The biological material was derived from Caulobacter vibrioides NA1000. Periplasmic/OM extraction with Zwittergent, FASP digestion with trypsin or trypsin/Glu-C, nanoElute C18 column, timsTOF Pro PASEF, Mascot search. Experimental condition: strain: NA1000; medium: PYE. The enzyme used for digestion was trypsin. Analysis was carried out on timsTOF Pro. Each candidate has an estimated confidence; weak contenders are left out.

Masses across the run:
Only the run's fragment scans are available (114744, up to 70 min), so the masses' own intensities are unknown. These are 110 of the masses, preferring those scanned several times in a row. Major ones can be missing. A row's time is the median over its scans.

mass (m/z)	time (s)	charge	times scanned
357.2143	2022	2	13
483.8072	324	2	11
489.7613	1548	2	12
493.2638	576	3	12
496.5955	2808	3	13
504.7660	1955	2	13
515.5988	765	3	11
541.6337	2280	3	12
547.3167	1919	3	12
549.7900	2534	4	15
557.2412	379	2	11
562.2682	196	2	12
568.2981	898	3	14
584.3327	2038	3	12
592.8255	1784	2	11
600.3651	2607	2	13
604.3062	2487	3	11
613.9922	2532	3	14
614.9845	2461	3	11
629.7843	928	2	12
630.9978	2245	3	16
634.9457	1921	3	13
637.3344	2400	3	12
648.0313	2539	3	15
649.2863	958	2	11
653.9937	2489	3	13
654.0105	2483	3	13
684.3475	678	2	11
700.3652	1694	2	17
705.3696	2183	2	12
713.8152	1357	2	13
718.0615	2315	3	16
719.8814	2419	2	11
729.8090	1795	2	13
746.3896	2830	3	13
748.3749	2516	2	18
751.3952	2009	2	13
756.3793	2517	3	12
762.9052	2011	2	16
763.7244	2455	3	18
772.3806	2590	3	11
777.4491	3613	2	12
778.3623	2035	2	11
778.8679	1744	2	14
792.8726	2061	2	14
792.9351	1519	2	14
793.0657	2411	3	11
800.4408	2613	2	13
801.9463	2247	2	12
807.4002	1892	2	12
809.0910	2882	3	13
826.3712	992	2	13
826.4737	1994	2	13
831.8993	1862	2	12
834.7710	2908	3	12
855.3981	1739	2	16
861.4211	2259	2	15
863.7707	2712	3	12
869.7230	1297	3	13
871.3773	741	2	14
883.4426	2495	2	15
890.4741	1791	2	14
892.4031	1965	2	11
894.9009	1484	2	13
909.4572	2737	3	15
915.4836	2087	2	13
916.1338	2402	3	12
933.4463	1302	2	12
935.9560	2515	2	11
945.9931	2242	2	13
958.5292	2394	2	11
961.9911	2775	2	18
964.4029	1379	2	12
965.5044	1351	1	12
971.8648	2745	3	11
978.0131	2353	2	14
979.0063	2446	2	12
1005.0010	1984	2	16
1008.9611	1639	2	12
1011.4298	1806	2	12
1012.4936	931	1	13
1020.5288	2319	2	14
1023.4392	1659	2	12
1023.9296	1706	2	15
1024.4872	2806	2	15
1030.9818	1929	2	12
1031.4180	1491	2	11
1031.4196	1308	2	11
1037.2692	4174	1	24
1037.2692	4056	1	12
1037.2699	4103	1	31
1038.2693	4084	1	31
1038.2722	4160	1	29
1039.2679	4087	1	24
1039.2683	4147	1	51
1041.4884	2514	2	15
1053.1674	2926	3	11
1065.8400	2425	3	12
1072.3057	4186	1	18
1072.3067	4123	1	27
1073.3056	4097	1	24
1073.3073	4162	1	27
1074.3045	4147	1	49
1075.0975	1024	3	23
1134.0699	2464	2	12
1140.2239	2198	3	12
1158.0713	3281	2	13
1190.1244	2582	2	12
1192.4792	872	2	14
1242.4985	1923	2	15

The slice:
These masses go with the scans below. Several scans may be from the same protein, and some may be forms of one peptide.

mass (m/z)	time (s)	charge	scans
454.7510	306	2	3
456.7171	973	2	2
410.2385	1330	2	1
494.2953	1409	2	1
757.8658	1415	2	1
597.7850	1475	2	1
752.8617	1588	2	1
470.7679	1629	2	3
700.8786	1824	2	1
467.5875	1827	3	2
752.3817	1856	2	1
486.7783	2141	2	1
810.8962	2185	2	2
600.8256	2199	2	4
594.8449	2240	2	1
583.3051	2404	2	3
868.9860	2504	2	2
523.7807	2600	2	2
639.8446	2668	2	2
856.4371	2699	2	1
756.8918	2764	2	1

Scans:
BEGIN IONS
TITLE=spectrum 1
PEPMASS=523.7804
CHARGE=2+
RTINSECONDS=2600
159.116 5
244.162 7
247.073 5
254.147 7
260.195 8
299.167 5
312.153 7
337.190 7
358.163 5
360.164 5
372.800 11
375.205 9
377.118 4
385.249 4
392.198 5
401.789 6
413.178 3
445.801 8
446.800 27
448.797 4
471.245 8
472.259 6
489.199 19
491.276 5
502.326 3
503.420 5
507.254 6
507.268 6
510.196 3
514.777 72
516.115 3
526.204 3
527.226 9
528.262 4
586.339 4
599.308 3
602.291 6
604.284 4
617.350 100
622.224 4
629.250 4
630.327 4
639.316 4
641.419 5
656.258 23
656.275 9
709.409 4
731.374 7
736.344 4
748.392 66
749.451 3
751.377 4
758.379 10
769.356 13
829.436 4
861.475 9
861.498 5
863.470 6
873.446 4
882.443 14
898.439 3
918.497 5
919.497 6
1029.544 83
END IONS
Assignments: 260.195 y2 +LK | 502.326 y4 +EL | 617.350 y5 +D | 748.392 y6 +M | 861.475 y7 +L | 918.497 y8 +G | 299.167 b3 +QGL | 527.226 b5-H2O | 656.275 b6-H2O | 769.356 b7-H2O | 882.443 b8-H2O | 514.777 parent-H2O++ | 247.073 int. MD | 358.163 int. DEL | 471.245 int. DELL | 489.199 int. LMDE | 919.497 y8 M+1
Top hit: QGLMDELLK
ID confidence: confident
Also possible: none

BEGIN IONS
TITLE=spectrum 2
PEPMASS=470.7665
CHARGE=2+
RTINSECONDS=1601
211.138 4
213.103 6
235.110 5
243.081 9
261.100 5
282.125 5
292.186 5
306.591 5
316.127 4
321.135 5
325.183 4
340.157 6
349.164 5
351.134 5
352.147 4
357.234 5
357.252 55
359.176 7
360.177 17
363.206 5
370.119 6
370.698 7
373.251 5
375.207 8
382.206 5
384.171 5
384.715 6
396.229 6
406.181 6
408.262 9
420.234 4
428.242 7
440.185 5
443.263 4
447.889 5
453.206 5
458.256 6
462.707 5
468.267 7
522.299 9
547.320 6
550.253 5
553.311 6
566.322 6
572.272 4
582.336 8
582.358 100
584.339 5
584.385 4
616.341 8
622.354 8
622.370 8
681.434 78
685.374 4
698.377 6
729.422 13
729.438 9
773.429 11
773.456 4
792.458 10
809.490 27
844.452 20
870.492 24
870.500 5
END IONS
Assignments: 357.252 y3 +PIK | 582.358 y5 +PQ | 681.434 y6 +V | 809.490 y7 +Q | 359.176 b3 +MQV | 792.458 y7-NH3 | 243.081 b2-NH3
Top hit: MQVPQPIK
ID confidence: confident
Also possible: none

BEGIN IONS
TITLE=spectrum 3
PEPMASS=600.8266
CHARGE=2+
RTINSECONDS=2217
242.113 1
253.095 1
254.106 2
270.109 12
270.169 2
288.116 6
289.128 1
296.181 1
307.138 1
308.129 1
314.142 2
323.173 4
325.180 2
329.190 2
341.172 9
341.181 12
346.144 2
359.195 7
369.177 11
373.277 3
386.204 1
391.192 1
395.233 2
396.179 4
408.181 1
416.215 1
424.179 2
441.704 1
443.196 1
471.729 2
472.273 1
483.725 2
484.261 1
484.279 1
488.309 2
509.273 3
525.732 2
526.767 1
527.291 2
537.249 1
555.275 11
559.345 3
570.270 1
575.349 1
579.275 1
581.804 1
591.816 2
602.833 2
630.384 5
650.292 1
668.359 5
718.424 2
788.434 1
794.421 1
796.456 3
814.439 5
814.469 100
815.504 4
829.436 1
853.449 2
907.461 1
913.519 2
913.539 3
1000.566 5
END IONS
Assignments: 373.277 y3 +LLK | 488.309 y4 +D | 559.345 y5 +A | 630.384 y6 +A | 814.469 y8 +PS | 913.539 y9 +V | 1000.566 y10 +S | 288.116 b3 +EAS | 796.456 y8-H2O | 270.109 b3-H2O | 369.177 b4-H2O | 591.816 parent-H2O++ | 555.275 int. PSAADL
Top hit: EASVPSAADLLK
ID confidence: confident
Also possible: none

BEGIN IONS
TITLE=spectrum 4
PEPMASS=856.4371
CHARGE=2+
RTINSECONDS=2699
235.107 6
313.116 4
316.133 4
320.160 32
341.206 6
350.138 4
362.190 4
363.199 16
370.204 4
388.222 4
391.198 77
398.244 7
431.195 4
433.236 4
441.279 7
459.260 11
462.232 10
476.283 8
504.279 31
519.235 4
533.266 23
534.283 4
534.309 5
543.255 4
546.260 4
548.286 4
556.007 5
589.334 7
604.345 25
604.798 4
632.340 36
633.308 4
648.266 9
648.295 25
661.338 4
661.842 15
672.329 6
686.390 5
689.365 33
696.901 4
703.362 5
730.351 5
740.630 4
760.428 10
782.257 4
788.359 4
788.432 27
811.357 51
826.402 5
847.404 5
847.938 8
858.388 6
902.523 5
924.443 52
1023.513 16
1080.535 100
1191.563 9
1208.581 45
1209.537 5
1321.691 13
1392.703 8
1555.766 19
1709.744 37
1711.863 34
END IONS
Assignments: 462.232 y4 | 533.266 y5 +A | 648.295 y6 +D | 811.357 y7 +Y | 924.443 y8 +L | 1023.513 y9 +V | 1080.535 y10 +G | 1208.581 y11 +Q | 604.798 y11++ | 1321.691 y12 +L | 661.338 y12++ | 1392.703 y13 +A | 1555.766 y14 +Y | 320.160 b3 +GVY | 391.198 b4 +A | 504.279 b5 +L | 632.340 b6 +Q | 689.365 b7 +G | 788.432 b8 +V | 1191.563 y11-NH3 | 672.329 b7-NH3 | 476.283 a5 | 604.345 a6 | 847.938 parent-NH3++ | 1711.863 parent | 235.107 int. YA
Top hit: GVYALQGVLYDATGER
ID confidence: confident
Also possible: none

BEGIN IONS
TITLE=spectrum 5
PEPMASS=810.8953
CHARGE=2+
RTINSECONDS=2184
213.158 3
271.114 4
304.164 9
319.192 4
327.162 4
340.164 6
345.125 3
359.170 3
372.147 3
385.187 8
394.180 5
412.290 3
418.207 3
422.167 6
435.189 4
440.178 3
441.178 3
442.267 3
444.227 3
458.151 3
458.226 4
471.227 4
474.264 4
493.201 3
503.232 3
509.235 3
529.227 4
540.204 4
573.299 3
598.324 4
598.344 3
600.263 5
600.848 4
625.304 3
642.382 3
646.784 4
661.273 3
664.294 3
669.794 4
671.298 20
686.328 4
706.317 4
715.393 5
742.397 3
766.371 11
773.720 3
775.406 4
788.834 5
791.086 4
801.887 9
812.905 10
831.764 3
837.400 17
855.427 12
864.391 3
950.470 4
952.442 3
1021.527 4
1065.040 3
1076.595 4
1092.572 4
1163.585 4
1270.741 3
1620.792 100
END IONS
Assignments: 304.164 y2 +ER | 474.264 y4 +AV | 766.371 y6 +YE | 837.400 y7 +A | 1021.527 y9 +AL | 1092.572 y10 +A | 1163.585 y11 +A | 529.227 b6 | 600.263 b7 +A | 671.298 b8 +A | 855.427 b10 +LA | 573.299 y11-H2O++ | 440.178 b5-H2O | 801.887 parent-H2O++ | 1620.792 parent | 435.189 int. AYEA
Top hit: PTGSDAAALAYEAVER
ID confidence: confident
Also possible: none

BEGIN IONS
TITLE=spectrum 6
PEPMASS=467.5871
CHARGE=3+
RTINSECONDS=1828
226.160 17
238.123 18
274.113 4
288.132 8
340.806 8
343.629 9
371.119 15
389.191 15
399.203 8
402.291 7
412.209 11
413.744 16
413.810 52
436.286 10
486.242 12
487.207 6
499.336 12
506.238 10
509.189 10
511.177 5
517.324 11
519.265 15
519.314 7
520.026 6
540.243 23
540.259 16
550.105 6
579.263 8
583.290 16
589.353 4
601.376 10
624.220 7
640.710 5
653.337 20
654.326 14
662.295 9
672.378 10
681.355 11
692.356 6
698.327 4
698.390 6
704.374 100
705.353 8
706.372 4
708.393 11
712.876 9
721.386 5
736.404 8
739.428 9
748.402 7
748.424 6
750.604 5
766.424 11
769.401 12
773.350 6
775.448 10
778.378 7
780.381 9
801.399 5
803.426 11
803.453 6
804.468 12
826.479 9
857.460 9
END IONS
Assignments: 748.424 y6 | 540.259 b5 | 653.337 b6 +L | 766.424 b7 +L | 748.402 b7-H2O
Top hit: RPNGDLLIYDPK
ID confidence: probable
Also possible: none

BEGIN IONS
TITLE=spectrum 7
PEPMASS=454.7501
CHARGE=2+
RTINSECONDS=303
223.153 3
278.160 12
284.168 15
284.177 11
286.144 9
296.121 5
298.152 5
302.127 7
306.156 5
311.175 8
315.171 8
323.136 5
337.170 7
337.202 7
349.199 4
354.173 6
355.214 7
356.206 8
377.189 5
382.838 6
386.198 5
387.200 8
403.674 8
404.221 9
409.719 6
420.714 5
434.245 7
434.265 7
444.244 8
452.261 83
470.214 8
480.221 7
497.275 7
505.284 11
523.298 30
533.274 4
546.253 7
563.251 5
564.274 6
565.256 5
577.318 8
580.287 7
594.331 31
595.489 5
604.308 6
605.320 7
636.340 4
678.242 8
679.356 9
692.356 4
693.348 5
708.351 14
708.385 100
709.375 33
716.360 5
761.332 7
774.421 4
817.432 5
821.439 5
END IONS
Assignments: 284.168 y2 +HK | 355.214 y3 +A | 452.261 y4 +P | 523.298 y5 +A | 594.331 y6 +A | 708.385 y7 +N | 404.221 y8++ +V | 315.171 b3 +TVN | 386.198 b4 +A | 577.318 y6-NH3 | 306.156 int. PAH
Top hit: TVNAAPAHK
ID confidence: confident
Also possible: none

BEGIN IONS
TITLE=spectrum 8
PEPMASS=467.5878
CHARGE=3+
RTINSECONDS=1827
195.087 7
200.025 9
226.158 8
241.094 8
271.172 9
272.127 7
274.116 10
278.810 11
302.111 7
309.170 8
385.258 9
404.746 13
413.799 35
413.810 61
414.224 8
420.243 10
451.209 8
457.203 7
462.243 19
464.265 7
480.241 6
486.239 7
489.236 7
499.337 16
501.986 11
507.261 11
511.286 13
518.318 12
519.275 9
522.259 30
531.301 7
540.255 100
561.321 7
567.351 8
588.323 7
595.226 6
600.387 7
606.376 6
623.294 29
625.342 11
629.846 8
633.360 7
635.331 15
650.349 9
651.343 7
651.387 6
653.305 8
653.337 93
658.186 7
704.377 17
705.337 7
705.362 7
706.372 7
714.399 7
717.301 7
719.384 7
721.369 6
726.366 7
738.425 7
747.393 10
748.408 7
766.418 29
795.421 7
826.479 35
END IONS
The same precursor as scan 6 and at about the same time. Recurring here: that scan's b5, b6 and b7.
Assignments: 522.259 y4 | 635.331 y5 +I | 540.255 b5 | 653.337 b6 +L | 766.418 b7 +L | 309.170 y5-H2O++ | 748.408 b7-H2O | 625.342 a6 | 738.425 a7 | 489.236 int. IYDP
Top hit: RPNGDLLIYDPK
ID confidence: probable
Also possible: none

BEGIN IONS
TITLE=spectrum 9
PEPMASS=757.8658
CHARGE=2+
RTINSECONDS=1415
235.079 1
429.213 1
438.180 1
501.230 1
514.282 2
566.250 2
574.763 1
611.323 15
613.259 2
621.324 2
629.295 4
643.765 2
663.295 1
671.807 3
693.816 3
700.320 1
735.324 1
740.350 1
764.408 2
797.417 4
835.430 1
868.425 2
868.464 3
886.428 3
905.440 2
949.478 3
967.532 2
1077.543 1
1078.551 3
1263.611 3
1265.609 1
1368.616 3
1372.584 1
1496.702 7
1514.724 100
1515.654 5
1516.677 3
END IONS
Assignments: 764.408 y8 | 835.430 y9 +A | 949.478 y10 +N | 1077.543 y11 +Q | 1263.611 y12 +W | 438.180 b3 +HNW | 566.250 b4 +Q | 235.079 b2-NH3
Top hit: HNWQNAAAAYAAAR
ID confidence: probable
Also possible: none

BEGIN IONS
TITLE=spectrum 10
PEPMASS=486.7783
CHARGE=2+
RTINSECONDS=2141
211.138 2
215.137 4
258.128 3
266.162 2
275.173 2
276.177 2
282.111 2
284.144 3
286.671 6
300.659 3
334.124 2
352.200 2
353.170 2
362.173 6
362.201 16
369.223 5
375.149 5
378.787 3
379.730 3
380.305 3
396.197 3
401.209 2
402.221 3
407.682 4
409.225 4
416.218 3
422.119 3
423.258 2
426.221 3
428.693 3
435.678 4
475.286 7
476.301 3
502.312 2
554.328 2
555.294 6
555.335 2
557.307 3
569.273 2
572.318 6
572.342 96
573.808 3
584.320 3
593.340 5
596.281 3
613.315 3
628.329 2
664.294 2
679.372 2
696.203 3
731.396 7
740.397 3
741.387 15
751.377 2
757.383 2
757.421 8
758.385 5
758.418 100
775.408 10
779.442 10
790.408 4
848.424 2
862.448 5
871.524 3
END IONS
Assignments: 275.173 y3 +AGK | 362.201 y4 +S | 475.286 y5 +I | 572.342 y6 +P | 286.671 y6++ | 758.418 y7 +W | 215.137 b2 +TI | 554.328 y6-H2O | 740.397 y7-H2O | 741.387 y7-NH3 | 593.340 b5-H2O
Top hit: TIWPISAGK
ID confidence: confident
Also possible: none

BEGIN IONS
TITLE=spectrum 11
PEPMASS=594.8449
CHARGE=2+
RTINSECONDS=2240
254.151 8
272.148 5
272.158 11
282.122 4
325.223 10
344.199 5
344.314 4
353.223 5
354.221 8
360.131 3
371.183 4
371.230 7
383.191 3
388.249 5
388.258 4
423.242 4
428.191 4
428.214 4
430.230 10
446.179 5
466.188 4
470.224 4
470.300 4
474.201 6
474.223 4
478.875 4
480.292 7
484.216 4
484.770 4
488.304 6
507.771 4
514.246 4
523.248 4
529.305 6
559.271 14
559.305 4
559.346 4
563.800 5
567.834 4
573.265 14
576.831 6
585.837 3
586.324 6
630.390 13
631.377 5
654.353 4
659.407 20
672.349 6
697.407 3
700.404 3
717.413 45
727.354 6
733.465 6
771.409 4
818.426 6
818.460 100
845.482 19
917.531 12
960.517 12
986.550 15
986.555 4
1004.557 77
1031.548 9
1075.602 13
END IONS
Assignments: 488.304 y4 | 559.346 y5 +A | 630.390 y6 +A | 717.413 y7 +S | 818.460 y8 +T | 917.531 y9 +V | 1004.557 y10 +S | 1075.602 y11 +A | 272.158 b3 +LAS | 371.230 b4 +V | 559.305 b6 +TS | 470.300 y4-H2O | 986.550 y10-H2O | 529.305 y11-H2O++ | 254.151 b3-H2O | 353.223 b4-H2O | 585.837 parent-H2O++ | 586.324 parent-NH3++
Top hit: LASVTSAADILK
ID confidence: confident
Also possible: none

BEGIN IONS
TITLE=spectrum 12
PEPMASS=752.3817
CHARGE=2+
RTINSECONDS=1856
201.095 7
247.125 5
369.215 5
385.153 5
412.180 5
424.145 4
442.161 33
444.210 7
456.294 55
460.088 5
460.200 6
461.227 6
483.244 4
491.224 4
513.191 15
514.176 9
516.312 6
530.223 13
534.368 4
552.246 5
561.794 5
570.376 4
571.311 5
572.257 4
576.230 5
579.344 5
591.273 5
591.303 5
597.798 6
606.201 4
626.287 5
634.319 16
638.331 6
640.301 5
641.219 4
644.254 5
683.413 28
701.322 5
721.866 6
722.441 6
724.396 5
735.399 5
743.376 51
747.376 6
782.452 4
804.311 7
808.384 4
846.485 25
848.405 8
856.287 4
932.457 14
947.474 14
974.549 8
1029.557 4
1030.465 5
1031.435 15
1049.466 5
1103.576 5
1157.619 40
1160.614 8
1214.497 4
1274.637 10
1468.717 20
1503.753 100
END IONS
Assignments: 456.294 y4 | 683.413 y6 +NL | 846.485 y7 +Y | 974.549 y8 +Q | 1274.637 y12 | 530.223 b6 | 442.161 b5-NH3 | 513.191 b6-NH3 | 804.311 b8-NH3 | 1030.465 b10-H2O | 1031.435 b10-NH3 | 743.376 parent-H2O++ | 1503.753 parent
Top hit: QTDGGAQYNLPIAR
ID confidence: probable
Also possible: none

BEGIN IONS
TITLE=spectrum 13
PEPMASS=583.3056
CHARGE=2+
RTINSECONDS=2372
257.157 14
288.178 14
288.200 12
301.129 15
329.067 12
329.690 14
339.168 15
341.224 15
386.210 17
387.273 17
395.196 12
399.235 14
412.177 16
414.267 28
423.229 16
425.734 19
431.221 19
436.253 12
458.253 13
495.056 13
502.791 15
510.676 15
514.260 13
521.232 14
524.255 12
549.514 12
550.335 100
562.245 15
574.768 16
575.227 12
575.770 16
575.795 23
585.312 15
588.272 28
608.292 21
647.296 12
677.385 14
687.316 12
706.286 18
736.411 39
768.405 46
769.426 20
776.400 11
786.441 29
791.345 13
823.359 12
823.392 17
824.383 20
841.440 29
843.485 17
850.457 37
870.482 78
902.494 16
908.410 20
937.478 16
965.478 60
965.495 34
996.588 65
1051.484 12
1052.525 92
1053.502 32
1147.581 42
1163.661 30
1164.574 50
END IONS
Assignments: 288.200 y2 +LR | 387.273 y3 +V | 550.335 y4 +Y | 736.411 y5 +W | 850.457 y6 +N | 425.734 y6++ | 965.478 y7 +D | 1052.525 y8 +S | 412.177 b4-H2O
Top hit: LSDNWYVLR
ID confidence: confident
Also possible: none

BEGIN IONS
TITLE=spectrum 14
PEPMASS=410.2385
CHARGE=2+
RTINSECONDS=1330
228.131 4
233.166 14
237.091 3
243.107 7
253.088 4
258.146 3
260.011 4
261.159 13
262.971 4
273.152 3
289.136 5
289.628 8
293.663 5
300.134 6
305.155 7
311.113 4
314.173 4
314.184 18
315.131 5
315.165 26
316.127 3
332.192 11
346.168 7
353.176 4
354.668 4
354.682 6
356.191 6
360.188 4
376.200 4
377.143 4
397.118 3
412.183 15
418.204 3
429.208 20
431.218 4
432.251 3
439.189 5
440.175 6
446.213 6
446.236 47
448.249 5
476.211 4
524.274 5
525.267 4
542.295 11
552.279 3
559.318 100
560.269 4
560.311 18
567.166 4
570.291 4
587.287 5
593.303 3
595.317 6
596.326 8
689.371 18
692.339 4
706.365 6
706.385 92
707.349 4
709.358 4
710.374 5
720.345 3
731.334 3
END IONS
Assignments: 332.192 y3 +QGK | 446.236 y4 +N | 559.318 y5 +L | 706.385 y6 +F | 261.159 b2 +IF | 314.184 y3-H2O | 315.165 y3-NH3 | 429.208 y4-NH3 | 542.295 y5-NH3 | 233.166 a2 | 228.131 int. LN | 243.107 int. NQ | 356.191 int. LNQ
Top hit: IFLNQGK
ID confidence: likely
Also possible: none

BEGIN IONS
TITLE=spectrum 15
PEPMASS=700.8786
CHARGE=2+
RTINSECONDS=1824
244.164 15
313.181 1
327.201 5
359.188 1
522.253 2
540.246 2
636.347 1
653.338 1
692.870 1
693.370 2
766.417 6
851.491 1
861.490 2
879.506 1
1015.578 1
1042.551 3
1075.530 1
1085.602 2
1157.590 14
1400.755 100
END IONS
Same neutral mass as scan 8, at another charge and at about the same time. Recurring here: that scan's b5, b6, b7 and y4.
Assignments: 244.164 y2 +PK | 359.188 y3 +D | 522.253 y4 +Y | 540.246 b5 | 653.338 b6 +L | 766.417 b7 +L | 879.506 b8 +I | 1042.551 b9 +Y | 1157.590 b10 +D | 861.490 b8-H2O | 1400.755 parent
Top hit: RPNGDLLIYDPK
ID confidence: confident
Also possible: none

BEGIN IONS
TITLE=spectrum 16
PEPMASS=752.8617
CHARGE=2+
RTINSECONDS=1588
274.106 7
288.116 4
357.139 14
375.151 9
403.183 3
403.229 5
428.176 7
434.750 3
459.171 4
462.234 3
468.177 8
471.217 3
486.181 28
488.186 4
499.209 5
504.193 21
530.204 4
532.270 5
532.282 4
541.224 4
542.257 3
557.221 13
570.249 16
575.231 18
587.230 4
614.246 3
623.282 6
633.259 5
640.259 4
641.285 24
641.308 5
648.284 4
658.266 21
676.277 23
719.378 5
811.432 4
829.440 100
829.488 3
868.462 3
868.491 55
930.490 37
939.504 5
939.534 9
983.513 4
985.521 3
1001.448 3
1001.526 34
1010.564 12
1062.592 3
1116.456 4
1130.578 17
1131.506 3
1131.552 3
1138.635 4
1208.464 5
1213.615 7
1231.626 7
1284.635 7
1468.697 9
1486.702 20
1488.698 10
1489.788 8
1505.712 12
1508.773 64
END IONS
Assignments: 403.229 y3 +EVR | 532.270 y4 +E | 829.440 y7 +PSL | 930.490 y8 +T | 1001.526 y9 +A | 1130.578 y10 +E | 1231.626 y11 +T | 274.106 b3 +SDA | 375.151 b4 +T | 504.193 b5 +E | 575.231 b6 +A | 676.277 b7 +T | 811.432 y7-H2O | 983.513 y9-H2O | 1213.615 y11-H2O | 1284.635 y12-H2O | 357.139 b4-H2O | 486.181 b5-H2O | 557.221 b6-H2O | 658.266 b7-H2O | 648.284 a7 | 403.183 int. TEAT
Top hit: SDATEATPSLEEVR
ID confidence: confident
Also possible: none

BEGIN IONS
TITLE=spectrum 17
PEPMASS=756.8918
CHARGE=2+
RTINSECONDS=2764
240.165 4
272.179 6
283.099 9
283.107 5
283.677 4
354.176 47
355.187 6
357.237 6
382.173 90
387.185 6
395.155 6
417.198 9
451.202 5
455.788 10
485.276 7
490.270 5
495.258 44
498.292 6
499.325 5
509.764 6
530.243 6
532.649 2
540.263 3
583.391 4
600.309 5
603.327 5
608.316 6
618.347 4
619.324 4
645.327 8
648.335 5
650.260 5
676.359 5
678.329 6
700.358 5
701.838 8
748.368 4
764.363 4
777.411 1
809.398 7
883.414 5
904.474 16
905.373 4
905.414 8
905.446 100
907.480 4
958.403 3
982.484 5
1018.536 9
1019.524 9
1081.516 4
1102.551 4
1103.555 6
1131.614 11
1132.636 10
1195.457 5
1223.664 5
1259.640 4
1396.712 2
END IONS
Assignments: 645.327 y5 | 905.446 y7 +PY | 1018.536 y8 +L | 509.764 y8++ | 1131.614 y9 +L | 283.107 b4 | 382.173 b5 +V | 495.258 b6 +L | 982.484 b10 | 354.176 a5 | 748.368 parent-NH3++
Top hit: GN[Ammonia-loss]GAVLLPYNIENR
ID confidence: unlikely
Also possible: none

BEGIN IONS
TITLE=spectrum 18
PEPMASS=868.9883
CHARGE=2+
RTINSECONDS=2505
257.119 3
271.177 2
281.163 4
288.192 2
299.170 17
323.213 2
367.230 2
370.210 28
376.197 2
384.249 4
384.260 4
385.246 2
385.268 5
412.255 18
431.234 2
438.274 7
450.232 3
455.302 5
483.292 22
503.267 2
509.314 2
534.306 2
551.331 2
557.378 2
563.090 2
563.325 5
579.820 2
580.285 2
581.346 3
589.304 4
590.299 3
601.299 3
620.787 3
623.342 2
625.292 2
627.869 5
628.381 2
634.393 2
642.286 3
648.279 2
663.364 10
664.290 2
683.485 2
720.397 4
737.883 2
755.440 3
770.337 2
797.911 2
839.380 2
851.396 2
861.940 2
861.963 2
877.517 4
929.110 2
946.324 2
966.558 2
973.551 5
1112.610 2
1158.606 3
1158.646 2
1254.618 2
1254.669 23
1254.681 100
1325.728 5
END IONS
Assignments: 431.234 y5 | 589.304 y7 +SA | 973.551 y11 | 1254.681 y14 +PPS | 1325.728 y15 +A | 663.364 y15++ | 299.170 b3 +LNA | 412.255 b4 +I | 483.292 b5 +A | 877.517 b9 | 281.163 b3-H2O | 563.325 b6-NH3 | 271.177 a3 | 384.260 a4 | 370.210 int. NAIA | 385.246 int. ISLA
Top hit: LNAIAPPSISLASAAGGAR
ID confidence: probable
Also possible: none

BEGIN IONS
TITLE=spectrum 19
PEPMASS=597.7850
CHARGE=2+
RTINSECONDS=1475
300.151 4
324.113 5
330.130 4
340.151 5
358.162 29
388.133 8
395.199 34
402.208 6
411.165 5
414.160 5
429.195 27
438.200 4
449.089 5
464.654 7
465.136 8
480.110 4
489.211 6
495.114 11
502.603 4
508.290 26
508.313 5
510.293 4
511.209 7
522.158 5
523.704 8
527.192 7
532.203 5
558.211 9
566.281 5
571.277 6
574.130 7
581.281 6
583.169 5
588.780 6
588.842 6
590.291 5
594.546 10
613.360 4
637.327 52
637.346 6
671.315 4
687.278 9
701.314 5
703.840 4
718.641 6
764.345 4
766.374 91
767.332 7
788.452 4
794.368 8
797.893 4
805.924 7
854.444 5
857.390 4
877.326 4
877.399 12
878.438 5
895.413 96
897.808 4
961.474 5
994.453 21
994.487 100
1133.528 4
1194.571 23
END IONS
Assignments: 395.199 y3 +GYR | 508.290 y4 +L | 637.327 y5 +E | 766.374 y6 +E | 895.413 y7 +E | 994.487 y8 +V | 300.151 b3 +AEV | 429.195 b4 +E | 687.278 b6 +EE | 857.390 b8 +LG | 877.399 y7-H2O | 588.780 parent-H2O++ | 340.151 int. EVE-H2O | 358.162 int. EVE | 388.133 int. EEE
Top hit: AEVEEELGYR
ID confidence: confident
Also possible: none

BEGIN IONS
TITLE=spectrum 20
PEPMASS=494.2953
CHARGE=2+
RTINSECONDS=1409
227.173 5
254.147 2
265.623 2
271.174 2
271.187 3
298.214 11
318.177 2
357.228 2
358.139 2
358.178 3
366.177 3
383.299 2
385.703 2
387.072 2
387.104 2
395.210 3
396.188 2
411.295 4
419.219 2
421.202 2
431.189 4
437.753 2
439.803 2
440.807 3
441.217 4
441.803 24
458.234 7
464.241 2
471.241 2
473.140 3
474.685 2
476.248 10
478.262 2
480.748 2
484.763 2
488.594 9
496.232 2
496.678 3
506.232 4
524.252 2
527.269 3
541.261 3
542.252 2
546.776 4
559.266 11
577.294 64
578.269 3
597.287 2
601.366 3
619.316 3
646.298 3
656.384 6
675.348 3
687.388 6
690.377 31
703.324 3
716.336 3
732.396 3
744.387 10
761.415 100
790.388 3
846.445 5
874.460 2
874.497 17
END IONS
Assignments: 318.177 y3 +NGK | 419.219 y4 +T | 476.248 y5 +G | 577.294 y6 +T | 690.377 y7 +I | 761.415 y8 +A | 874.497 y9 +I | 437.753 y9++ | 227.173 b2 +II | 298.214 b3 +A | 411.295 b4 +I | 458.234 y5-H2O | 744.387 y8-NH3 | 383.299 a4
Top hit: IIAITGTNGK
ID confidence: confident
Also possible: none

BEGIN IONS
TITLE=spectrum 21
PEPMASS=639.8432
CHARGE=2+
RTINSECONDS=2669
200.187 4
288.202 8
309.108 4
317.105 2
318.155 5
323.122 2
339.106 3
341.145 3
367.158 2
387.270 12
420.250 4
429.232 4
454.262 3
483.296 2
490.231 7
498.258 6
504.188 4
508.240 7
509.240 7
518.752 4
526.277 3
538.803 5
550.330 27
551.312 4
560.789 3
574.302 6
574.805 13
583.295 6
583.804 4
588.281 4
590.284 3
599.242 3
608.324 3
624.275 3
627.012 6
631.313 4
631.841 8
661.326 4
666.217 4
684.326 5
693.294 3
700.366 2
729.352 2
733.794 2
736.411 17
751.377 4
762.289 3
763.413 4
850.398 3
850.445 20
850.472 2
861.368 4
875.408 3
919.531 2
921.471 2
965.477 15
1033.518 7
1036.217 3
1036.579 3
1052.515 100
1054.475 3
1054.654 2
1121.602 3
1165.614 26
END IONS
Compared with scan 13, this peptide measures about 113.08 Da heavier. The peaks in common include scan 13's y2, y3, y4, y5, y6, y7 and y8.
Assignments: 288.202 y2 +LR | 387.270 y3 +V | 550.330 y4 +Y | 736.411 y5 +W | 850.445 y6 +N | 965.477 y7 +D | 1052.515 y8 +S | 1165.614 y9 +L | 583.295 y9++ | 429.232 b4 | 729.352 b6 +NW | 574.302 y9-H2O++ | 317.105 int. SDN
Top hit: LLSDNWYVLR
ID confidence: confident
Also possible: none

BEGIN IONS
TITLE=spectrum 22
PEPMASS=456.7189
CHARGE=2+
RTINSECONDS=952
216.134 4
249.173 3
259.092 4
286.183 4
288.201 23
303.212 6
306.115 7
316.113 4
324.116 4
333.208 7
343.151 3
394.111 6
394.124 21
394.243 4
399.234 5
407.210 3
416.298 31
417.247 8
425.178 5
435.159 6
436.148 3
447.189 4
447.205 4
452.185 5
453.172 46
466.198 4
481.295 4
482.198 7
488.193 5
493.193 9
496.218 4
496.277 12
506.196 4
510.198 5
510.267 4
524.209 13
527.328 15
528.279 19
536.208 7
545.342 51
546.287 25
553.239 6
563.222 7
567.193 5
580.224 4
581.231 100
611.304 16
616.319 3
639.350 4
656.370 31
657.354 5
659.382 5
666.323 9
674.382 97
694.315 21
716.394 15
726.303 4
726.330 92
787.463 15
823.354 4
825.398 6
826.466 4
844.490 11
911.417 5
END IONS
Assignments: 496.277 y4 | 611.304 y5 +D | 726.330 y6 +D | 825.398 y7 +V | 580.224 b5 | 216.134 y2-H2O
Top hit: SVDDYVSK
ID confidence: confident
Also possible: none
Probably mixed in: HADEAGLEEIRK, charge 3, m/z 456.57; its peaks: 303.212 y2 | 416.298 y3 | 453.172 b4 | 524.209 b5 | 545.342 y4 | 581.231 b6 | 674.382 y5 | 694.315 b7 | 787.463 y6 | 823.354 b8 | 844.490 y7

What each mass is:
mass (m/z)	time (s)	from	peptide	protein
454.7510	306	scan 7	TVNAAPAHK	murD
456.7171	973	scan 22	SVDDYVSK	Pyocin large subunit family protein (A0A0H3CE66)
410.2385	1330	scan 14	IFLNQGK (uncertain)	murD, if the peptide is right
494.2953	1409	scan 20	IIAITGTNGK	murD
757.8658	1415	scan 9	HNWQNAAAAYAAAR	murD
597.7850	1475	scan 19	AEVEEELGYR	GDP-mannose pyrophosphatase (A0A0H3CFI3)
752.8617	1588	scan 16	SDATEATPSLEEVR	chorismate mutase (A0A0H3C8Q9)
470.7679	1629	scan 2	MQVPQPIK	MerR-family transcriptional regulator (A0A0H3CAT0)
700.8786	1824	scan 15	RPNGDLLIYDPK	Pyocin large subunit family protein (A0A0H3CE66)
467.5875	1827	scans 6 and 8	RPNGDLLIYDPK	Pyocin large subunit family protein (A0A0H3CE66)
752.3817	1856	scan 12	QTDGGAQYNLPIAR	MerR-family transcriptional regulator (A0A0H3CAT0)
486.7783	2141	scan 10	TIWPISAGK	murD
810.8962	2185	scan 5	PTGSDAAALAYEAVER	ftsY
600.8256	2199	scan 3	EASVPSAADLLK	MerR-family transcriptional regulator (A0A0H3CAT0)
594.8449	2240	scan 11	LASVTSAADILK	MerR-family transcriptional regulator (A0A0H3CAT0)
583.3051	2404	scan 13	LSDNWYVLR	GDP-mannose pyrophosphatase (A0A0H3CFI3)
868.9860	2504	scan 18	LNAIAPPSISLASAAGGAR	MerR-family transcriptional regulator (A0A0H3CAT0)
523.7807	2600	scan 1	QGLMDELLK	ftsY
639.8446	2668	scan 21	LLSDNWYVLR	GDP-mannose pyrophosphatase (A0A0H3CFI3)
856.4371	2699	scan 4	GVYALQGVLYDATGER	murD
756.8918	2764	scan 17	GN[Ammonia-loss]GAVLLPYNIENR (only a guess)	GDP-mannose pyrophosphatase (A0A0H3CFI3), if the peptide is right

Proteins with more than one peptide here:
- Scans 1 and 5: 2 peptides of Signal recognition particle receptor FtsY (ftsY, A0A0H3CEE0). These scans cover residues 171-186 and 207-215 of its 313 residues.
- Scans 2, 3, 11, 12 and 18: 5 peptides of MerR-family transcriptional regulator (CCNA_02822, A0A0H3CAT0). These scans cover residues 22-33, 124-135, 142-160 and 198-219 of its 284 residues.
- Scans 4, 7, 9, 10 and 20: 5 peptides of UDP-N-acetylmuramoylalanine--D-glutamate ligase (murD, B8H096). These scans cover residues 106-114, 118-127, 246-254, 259-274 and 291-304 of its 471 residues. Scan 14 may belong here too.
- Scans 6, 8, 15 and 22: 2 peptides of Pyocin large subunit family protein (CCNA_03826, A0A0H3CE66). These scans cover residues 99-106 and 123-134 of its 184 residues.
- Scans 13, 19 and 21: 3 peptides of GDP-mannose pyrophosphatase (CCNA_03645, A0A0H3CFI3). These scans cover residues 14-23 and 100-109 of its 195 residues. Scan 17 may belong here too.